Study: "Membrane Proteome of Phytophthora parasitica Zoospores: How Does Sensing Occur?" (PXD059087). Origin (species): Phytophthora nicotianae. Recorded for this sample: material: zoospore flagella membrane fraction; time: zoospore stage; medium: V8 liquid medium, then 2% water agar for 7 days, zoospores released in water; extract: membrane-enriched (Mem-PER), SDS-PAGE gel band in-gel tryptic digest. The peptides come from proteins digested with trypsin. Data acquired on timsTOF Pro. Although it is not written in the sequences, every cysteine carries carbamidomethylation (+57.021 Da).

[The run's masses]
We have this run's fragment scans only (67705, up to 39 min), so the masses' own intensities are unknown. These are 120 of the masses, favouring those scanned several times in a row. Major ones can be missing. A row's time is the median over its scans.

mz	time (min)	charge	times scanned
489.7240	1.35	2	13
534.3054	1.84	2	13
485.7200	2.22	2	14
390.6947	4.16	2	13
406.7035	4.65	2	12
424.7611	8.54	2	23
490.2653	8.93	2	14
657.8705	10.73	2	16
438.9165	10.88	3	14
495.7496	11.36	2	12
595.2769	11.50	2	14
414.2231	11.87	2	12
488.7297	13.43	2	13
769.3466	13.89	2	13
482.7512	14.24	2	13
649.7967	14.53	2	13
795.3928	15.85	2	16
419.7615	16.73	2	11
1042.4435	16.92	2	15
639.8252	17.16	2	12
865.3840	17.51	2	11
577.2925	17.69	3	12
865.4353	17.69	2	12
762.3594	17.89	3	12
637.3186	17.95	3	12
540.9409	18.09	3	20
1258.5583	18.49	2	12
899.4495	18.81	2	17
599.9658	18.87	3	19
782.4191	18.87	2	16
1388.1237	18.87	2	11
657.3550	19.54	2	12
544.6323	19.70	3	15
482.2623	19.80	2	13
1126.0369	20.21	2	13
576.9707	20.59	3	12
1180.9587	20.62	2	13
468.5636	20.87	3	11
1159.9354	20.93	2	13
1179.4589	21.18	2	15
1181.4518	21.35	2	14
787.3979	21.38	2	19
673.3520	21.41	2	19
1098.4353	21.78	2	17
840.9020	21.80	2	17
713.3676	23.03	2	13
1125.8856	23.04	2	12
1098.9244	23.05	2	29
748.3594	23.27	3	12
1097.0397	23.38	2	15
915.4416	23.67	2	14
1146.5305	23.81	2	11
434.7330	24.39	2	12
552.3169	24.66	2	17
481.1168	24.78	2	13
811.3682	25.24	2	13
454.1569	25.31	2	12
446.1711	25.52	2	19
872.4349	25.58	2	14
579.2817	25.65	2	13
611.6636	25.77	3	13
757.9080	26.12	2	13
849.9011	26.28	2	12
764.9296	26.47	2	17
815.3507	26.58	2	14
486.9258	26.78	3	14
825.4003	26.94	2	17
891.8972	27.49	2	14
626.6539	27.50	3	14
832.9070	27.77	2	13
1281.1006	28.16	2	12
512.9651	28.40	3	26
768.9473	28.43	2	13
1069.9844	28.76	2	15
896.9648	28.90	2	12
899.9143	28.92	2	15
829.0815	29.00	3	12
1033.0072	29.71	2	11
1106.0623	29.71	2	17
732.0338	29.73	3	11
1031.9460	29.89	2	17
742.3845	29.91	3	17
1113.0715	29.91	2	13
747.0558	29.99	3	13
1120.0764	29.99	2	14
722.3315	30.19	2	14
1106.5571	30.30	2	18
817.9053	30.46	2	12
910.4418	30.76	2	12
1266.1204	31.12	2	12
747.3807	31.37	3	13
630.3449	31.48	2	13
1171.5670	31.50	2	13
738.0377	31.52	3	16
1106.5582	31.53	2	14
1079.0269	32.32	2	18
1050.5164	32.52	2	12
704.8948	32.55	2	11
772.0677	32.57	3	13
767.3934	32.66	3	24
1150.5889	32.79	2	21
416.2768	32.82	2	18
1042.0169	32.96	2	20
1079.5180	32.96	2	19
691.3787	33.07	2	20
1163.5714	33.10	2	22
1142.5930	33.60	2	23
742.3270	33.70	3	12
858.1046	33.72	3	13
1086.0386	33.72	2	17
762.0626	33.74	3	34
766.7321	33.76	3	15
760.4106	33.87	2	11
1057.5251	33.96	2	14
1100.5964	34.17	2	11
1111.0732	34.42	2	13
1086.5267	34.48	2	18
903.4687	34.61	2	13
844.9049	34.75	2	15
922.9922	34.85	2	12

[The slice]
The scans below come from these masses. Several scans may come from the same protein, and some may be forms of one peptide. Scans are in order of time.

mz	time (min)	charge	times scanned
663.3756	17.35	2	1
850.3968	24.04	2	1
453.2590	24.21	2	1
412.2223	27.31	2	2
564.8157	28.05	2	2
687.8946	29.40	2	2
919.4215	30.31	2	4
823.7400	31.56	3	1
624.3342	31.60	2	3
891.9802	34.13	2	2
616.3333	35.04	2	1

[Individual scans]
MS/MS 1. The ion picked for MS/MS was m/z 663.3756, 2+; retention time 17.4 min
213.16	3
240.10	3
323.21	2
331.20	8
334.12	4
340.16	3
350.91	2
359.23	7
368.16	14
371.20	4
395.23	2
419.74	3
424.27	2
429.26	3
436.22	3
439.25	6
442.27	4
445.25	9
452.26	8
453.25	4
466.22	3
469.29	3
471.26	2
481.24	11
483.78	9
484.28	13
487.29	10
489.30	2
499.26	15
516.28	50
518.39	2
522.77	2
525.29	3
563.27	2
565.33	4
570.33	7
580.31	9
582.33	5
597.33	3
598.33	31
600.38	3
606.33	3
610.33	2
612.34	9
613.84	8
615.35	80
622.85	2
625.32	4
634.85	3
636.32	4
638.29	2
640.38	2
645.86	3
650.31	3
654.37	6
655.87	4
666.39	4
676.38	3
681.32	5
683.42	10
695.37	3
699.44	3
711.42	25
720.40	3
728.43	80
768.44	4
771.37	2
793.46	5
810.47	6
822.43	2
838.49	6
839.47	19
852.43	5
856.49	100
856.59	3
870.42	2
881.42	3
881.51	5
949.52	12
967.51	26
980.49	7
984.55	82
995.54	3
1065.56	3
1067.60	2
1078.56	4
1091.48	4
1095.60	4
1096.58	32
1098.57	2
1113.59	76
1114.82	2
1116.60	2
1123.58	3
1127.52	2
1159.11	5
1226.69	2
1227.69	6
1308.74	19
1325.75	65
What each peak is:
y3	331.20
y4	445.25
y5	516.28
y6	615.35
y7	728.43
y8	856.49
y9	984.55
y10	1113.59
y11	1226.69
y11++	613.84
b2	213.16
b5	598.33
b7	810.47
b8	881.51
b9	995.54
y5-NH3	499.26
y6-H2O	597.33
y8-H2O	838.49
y8-NH3	839.47
y8-H2O++	419.74
y9-NH3	967.51
y9-H2O++	483.78
y10-NH3	1096.58
b5-H2O	580.31
b7-NH3	793.46
b10-NH3	1065.56
a5	570.33
p-H2O++	654.37
p	1325.75
Best match: VLEQQIVANSPK (confidence 0.99)

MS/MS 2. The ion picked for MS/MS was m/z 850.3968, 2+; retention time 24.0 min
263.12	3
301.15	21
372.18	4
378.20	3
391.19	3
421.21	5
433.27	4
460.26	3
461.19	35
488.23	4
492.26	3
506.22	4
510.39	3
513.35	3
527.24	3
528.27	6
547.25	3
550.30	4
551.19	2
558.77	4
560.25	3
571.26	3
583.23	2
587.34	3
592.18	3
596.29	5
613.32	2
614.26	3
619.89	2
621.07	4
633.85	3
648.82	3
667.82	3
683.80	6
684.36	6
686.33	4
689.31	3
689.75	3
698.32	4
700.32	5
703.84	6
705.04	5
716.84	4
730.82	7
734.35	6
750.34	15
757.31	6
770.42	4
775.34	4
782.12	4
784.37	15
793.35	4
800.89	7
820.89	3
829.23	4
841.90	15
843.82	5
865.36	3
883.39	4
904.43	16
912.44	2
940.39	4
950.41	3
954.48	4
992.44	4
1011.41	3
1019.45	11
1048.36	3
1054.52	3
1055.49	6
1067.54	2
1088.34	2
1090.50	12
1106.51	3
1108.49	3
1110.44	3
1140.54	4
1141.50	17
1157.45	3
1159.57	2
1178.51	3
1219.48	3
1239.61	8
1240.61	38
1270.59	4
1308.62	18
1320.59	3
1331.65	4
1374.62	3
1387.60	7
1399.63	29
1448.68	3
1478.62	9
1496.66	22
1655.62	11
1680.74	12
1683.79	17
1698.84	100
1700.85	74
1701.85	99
What each peak is:
y3	301.15
y4	461.19
y5	560.25
y6	689.31
y8	883.39
y12	1387.60
b4	460.26
b8	954.48
b10	1140.54
b11	1239.61
b12	1399.63
b12++	700.32
b14++	784.37
y8-H2O	865.36
p-NH3++	841.90
Best match: ALQFVEEHGEVCPAN (confidence 0.99)

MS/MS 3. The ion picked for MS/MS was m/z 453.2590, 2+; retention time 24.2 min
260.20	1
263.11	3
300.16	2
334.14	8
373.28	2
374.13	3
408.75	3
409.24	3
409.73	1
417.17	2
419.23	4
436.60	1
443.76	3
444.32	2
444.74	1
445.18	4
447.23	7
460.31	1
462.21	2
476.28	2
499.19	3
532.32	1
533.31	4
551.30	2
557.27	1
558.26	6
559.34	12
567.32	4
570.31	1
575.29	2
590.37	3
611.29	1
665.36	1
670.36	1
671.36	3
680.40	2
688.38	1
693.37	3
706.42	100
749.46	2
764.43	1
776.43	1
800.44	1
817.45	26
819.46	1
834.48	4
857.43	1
What each peak is:
y2	260.20
y3	373.28
y4	444.32
y5	559.34
y6	706.42
y7	834.48
y7-NH3	817.45
b4-NH3	445.18
p-NH3++	444.74
internal-FD	263.11
internal-DAL	300.16
internal-FDA	334.14
internal-FDAL	447.23
Best match: AQFDALIK (confidence 0.98)

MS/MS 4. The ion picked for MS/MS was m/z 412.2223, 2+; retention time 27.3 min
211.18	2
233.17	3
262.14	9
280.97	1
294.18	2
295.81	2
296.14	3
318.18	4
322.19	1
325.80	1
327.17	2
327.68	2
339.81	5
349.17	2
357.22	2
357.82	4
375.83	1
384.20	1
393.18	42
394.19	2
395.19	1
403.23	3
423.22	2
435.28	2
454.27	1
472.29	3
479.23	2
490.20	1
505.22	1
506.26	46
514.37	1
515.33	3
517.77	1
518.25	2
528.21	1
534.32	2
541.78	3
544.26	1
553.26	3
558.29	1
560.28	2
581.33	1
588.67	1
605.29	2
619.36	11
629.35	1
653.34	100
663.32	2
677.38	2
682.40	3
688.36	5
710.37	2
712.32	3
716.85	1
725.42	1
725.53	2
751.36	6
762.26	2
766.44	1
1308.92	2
What each peak is:
y2	262.14
y3	393.18
y4	506.26
y5	653.34
y5++	327.17
b3	318.18
Best match: GLFIMDK (confidence 0.80)

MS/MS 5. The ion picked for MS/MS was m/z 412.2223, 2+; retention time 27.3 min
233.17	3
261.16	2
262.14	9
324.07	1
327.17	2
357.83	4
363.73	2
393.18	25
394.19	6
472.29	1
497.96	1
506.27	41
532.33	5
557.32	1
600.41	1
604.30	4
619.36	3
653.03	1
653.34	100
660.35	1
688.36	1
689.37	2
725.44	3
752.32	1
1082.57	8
What each peak is:
y2	262.14
y3	393.18
y4	506.27
y5	653.34
y5++	327.17
internal-LF	261.16
Best match: GLFIMDK (confidence 0.99)

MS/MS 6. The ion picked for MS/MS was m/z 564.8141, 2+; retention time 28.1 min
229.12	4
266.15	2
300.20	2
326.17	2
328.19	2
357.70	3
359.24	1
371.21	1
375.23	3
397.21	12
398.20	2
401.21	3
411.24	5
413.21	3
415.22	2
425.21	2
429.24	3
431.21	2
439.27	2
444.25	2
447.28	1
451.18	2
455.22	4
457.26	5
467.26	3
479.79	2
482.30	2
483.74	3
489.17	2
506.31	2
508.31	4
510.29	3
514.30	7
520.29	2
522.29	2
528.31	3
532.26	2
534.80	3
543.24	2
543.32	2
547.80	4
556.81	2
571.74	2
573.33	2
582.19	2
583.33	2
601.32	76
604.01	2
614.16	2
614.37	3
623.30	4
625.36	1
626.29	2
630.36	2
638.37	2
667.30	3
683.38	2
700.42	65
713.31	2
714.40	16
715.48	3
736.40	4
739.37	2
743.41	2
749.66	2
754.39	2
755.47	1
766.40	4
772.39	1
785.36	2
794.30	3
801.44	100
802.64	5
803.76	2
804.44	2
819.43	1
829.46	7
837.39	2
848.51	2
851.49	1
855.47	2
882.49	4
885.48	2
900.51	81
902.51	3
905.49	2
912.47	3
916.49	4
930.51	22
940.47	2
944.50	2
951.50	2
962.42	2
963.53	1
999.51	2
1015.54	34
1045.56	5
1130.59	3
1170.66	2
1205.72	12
What each peak is:
y3	375.23
y5	601.32
y6	714.40
y6++	357.70
y7	801.44
y8	900.51
y9	1015.54
b3	328.19
b4	415.22
b5	528.31
b6	625.36
b7	754.39
y8-H2O	882.49
b4-H2O	397.21
b5-H2O	510.29
b7-H2O	736.40
internal-PEV	326.17
Best match: LDVSIPEVEK (confidence 0.99)

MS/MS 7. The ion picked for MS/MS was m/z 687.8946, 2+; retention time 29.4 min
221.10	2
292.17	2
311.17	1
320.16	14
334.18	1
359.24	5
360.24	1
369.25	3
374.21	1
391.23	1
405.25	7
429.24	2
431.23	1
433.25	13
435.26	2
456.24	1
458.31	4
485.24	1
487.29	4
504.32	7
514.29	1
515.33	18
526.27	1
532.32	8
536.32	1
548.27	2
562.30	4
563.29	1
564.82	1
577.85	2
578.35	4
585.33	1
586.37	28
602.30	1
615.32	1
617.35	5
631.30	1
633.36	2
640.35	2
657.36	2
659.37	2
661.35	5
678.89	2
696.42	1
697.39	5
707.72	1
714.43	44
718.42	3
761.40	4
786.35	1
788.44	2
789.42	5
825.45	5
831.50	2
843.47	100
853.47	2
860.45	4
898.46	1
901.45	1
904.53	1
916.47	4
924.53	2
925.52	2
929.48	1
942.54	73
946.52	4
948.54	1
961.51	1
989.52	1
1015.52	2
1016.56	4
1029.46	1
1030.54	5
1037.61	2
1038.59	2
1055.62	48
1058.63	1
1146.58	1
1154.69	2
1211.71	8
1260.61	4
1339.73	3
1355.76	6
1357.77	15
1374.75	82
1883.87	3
What each peak is:
y3	359.24
y4	458.31
y5	515.33
y6	586.37
y7	714.43
y8	843.47
y9	942.54
y10	1055.62
y11	1154.69
y11++	577.85
y12	1211.71
b2	221.10
b3	320.16
b4	433.25
b5	532.32
b6	661.35
b7	789.42
b8	860.45
b10	1016.56
y7-NH3	697.39
y8-H2O	825.45
y9-H2O	924.53
y9-NH3	925.52
y10-H2O	1037.61
y10-NH3	1038.59
b5-H2O	514.29
a3	292.17
a4	405.25
a5	504.32
a6	633.36
p-H2O++	678.89
internal-GVLV	369.25
Best match: YGVLVEQAGVALR (confidence 0.99)

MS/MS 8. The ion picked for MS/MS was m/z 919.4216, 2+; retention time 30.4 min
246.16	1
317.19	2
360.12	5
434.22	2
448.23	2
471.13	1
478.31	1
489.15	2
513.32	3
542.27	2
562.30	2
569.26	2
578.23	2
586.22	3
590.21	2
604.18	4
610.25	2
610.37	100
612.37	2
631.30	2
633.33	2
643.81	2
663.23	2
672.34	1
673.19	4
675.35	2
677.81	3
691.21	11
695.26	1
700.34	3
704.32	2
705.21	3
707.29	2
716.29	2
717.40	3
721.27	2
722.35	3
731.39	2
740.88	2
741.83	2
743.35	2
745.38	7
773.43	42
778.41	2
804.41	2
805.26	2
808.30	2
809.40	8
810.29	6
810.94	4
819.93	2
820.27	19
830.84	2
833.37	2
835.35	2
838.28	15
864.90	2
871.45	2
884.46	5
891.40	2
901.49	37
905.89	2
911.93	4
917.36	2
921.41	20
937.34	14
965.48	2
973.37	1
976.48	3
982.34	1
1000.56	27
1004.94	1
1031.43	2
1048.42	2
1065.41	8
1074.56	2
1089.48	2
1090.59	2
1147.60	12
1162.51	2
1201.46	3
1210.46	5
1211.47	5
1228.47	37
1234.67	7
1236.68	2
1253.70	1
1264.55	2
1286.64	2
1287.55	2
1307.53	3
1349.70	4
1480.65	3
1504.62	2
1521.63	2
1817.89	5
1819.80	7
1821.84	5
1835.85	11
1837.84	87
What each peak is:
y2	246.16
y3	317.19
y5	513.32
y6	610.37
y7	773.43
y8	901.49
y9	1000.56
y11	1234.67
y12	1349.70
y12++	675.35
b4	489.15
b5	604.18
b6	691.21
b7	838.28
b8	937.34
b9	1065.41
b10	1228.47
b13	1521.63
y8-NH3	884.46
b4-H2O	471.13
b6-H2O	673.19
b7-H2O	820.27
b10-H2O	1210.46
b13-NH3	1504.62
p	1837.84
b10-H2O 13C	1211.47
Best match: DDEEDSFVQYPPVAAR (confidence 0.99)

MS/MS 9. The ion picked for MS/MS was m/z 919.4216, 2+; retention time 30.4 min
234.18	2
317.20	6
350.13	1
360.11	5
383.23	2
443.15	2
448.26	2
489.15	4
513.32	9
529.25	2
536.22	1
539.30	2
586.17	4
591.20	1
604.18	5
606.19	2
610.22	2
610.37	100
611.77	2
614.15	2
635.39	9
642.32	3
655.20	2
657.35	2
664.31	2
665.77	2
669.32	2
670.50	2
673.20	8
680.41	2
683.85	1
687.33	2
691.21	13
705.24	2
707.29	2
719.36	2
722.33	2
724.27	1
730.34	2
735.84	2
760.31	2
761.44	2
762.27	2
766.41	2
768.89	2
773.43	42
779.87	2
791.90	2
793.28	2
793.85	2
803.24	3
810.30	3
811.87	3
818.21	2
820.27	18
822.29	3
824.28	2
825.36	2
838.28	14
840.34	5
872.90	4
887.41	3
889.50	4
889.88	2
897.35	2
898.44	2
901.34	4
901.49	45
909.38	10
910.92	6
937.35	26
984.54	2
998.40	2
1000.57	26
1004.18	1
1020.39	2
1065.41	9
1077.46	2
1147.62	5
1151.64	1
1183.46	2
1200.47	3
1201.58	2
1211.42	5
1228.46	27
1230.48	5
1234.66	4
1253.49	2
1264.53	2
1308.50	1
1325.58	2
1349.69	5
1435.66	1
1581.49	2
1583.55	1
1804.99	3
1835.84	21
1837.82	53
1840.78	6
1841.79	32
The same precursor as scan 8 and at about the same time. The peaks in common include scan 8's y3, y5, y6, y7, y8, y9, y11 and y12.
What each peak is:
y3	317.20
y5	513.32
y6	610.37
y7	773.43
y8	901.49
y9	1000.57
y10	1147.62
y11	1234.66
y12	1349.69
b3	360.11
b4	489.15
b5	604.18
b6	691.21
b7	838.28
b8	937.35
b9	1065.41
b10	1228.46
b5-H2O	586.17
b6-H2O	673.20
b7-H2O	820.27
b11-NH3	1308.50
a10	1200.47
p-NH3++	910.92
Best match: DDEEDSFVQYPPVAAR (confidence 0.99)

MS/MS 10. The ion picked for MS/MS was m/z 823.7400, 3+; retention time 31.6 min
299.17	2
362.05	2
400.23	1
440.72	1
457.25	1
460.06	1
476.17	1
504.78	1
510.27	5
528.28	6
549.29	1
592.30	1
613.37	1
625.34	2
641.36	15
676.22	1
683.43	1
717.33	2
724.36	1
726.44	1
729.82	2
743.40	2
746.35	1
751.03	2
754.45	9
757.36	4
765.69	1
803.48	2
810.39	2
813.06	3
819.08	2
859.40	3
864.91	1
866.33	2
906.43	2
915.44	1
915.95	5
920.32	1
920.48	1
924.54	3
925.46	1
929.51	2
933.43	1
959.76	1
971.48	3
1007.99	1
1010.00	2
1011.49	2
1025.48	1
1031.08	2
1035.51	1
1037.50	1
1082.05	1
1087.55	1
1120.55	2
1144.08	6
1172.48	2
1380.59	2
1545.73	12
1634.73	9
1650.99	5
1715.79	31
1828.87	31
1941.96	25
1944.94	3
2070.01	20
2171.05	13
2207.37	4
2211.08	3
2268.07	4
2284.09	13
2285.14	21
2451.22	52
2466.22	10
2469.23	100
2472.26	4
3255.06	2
What each peak is:
y10++	592.30
y12++	729.82
y15	1715.79
y16	1828.87
y17	1941.96
y17++	971.48
y18	2070.01
y18++	1035.51
y19	2171.05
y19+++	724.36
y20	2285.14
b3	299.17
b4	400.23
b5	528.28
b6	641.36
b7	754.45
b9	924.54
y16-NH3++	906.43
y20-NH3	2268.07
b5-H2O	510.27
a6	613.37
p	2469.23
Best match: ALNTQLIAVSCDSPESHLAWTR (confidence 0.90)

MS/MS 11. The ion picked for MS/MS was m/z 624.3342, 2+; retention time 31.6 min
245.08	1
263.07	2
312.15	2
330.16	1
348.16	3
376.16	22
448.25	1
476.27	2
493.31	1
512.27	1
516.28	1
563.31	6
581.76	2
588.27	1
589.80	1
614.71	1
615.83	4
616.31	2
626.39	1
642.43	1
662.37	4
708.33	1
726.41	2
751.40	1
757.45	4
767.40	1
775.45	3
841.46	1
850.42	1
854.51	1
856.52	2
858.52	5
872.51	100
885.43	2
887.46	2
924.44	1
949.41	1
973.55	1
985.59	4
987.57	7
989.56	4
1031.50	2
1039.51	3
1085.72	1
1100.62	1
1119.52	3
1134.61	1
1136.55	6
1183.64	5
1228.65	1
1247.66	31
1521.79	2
What each peak is:
y4	476.27
y5	563.31
y6	662.37
y7	775.45
y8	872.51
y9	985.59
y9++	493.31
y10	1100.62
b2	263.07
b3	376.16
y7-H2O	757.45
y8-H2O	854.51
a3	348.16
p	1247.66
internal-PIVSD	512.27
Best match: M(+15.99)DIPIVSDITK (confidence 0.99)

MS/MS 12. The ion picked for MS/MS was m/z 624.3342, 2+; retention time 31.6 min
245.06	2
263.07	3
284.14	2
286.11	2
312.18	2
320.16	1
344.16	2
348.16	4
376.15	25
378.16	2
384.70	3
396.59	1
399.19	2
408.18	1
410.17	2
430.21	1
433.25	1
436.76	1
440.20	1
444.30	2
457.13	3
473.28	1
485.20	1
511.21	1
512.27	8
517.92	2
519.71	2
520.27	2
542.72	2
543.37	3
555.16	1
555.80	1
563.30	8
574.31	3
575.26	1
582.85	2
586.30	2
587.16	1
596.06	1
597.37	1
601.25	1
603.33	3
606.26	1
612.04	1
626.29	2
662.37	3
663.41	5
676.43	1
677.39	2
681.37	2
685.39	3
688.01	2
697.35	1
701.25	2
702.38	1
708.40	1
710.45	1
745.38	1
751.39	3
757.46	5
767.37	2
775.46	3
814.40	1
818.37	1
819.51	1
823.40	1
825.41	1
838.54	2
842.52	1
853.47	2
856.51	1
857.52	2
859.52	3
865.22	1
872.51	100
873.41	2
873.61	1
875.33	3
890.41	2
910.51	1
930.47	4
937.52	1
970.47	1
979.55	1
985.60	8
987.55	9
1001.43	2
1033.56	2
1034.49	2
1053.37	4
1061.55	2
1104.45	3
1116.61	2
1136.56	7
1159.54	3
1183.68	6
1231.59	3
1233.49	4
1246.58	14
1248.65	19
The same precursor as scan 11 and at about the same time. The peaks in common include scan 11's b2, b3, y5, y6, y7, y8 and y9.
What each peak is:
y5	563.30
y6	662.37
y7	775.46
y8	872.51
y8++	436.76
y9	985.60
b2	263.07
b3	376.15
b5	586.30
y7-H2O	757.46
b2-H2O	245.06
b7-CH4SO	708.40
a3	348.16
internal-PIVSD	512.27
Best match: M(+15.99)DIPIVSDITK (confidence 0.99)

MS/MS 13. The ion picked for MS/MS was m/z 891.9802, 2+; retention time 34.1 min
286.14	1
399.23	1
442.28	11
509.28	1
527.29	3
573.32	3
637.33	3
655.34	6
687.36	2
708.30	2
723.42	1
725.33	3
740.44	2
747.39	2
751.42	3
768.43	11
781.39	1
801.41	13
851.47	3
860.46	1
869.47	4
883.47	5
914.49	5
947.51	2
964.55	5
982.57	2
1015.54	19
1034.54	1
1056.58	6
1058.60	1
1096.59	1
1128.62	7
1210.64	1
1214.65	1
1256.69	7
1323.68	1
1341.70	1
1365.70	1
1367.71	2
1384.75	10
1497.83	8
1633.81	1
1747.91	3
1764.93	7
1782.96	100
What each peak is:
y4	442.28
y5	573.32
y6	687.36
y7	801.41
y8	914.49
y9	1015.54
y10	1128.62
y11	1256.69
y12	1384.75
y13	1497.83
b3	286.14
b4	399.23
b5	527.29
b6	655.34
b7	768.43
b8	869.47
b9	982.57
b10	1096.59
b11	1210.64
b12	1341.70
y12-NH3	1367.71
b5-H2O	509.28
b6-H2O	637.33
b8-H2O	851.47
b9-H2O	964.55
b12-H2O	1323.68
a7	740.44
p-NH3++	883.47
p	1782.96
Best match: EGVLQQITINNMPIGR (confidence 0.99)

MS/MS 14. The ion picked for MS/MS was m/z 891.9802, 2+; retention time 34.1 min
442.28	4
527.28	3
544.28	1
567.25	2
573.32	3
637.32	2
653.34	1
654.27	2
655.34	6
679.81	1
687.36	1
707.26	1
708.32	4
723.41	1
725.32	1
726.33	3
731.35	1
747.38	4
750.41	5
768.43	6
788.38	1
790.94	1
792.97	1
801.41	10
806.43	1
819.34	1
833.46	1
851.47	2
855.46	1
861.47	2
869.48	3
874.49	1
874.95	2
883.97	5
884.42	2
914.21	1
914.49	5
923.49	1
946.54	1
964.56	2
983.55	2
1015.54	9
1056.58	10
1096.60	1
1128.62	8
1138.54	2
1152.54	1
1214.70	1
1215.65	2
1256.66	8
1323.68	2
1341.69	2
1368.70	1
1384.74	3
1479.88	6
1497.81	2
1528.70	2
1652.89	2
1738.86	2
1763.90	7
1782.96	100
The same precursor as scan 13 and at about the same time. Recurring here: scan 13's y4, y5, y6, y7, y8, y9, y10 and y12.
What each peak is:
y4	442.28
y5	573.32
y6	687.36
y7	801.41
y8	914.49
y9	1015.54
y10	1128.62
y12	1384.74
b5	527.28
b6	655.34
b7	768.43
b8	869.48
b10	1096.60
b12	1341.69
b7-H2O	750.41
b8-H2O	851.47
b9-H2O	964.56
b12-H2O	1323.68
p	1782.96
Best match: EGVLQQITINNMPIGR (confidence 0.99)

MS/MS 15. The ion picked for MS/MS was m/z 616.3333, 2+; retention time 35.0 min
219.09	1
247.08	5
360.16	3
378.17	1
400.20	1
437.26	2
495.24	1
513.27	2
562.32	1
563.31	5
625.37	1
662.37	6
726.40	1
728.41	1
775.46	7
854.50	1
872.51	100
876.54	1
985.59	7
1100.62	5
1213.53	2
Relative to scan 11, the neutral mass is about 16.00 Da lighter. Shared peaks include scan 11's y5, y6, y7, y8, y9 and y10. Moved by the same mass: that scan's b3 to 360.16.
What each peak is:
y5	563.31
y6	662.37
y7	775.46
y8	872.51
y9	985.59
y10	1100.62
b3	360.16
y8-H2O	854.50
Best match: MDIPIVSDITK (confidence 0.99)

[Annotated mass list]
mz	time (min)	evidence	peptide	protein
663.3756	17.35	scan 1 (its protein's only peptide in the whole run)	VLEQQIVANSPK	Mitochondrial pyruvate carrier (W2LVE9) (rests on one peptide)
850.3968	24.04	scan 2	ALQFVEEHGEVCPAN	Thioredoxin domain-containing protein (W2FVV8)
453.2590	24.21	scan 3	AQFDALIK	Thioredoxin domain-containing protein (W2FVV8)
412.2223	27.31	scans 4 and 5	GLFIMDK	Thioredoxin domain-containing protein (W2FVV8)
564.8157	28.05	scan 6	LDVSIPEVEK	Thioredoxin domain-containing protein (W2FVV8)
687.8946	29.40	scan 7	YGVLVEQAGVALR	Thioredoxin domain-containing protein (W2FVV8)
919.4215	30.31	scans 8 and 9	DDEEDSFVQYPPVAAR	Thioredoxin domain-containing protein (W2FVV8)
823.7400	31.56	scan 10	ALNTQLIAVSCDSPESHLAWTR	Thioredoxin domain-containing protein (W2FVV8)
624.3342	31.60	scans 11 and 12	M(+15.99)DIPIVSDITK	Thioredoxin domain-containing protein (W2FVV8)
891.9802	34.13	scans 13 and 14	EGVLQQITINNMPIGR	Thioredoxin domain-containing protein (W2FVV8)
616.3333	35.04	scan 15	MDIPIVSDITK	Thioredoxin domain-containing protein (W2FVV8)

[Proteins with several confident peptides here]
- Scans 2, 3, 5, 6, 7, 8, 9, 10, 11, 12, 13, 14 and 15: 9 peptides of Thioredoxin domain-containing protein (L915_19078, W2FVV8). These scans cover residues 56-71, 131-152, 163-173, 179-214, 225-239, 280-287 and 326-335 of its 377 residues. Scan 4 may belong here too.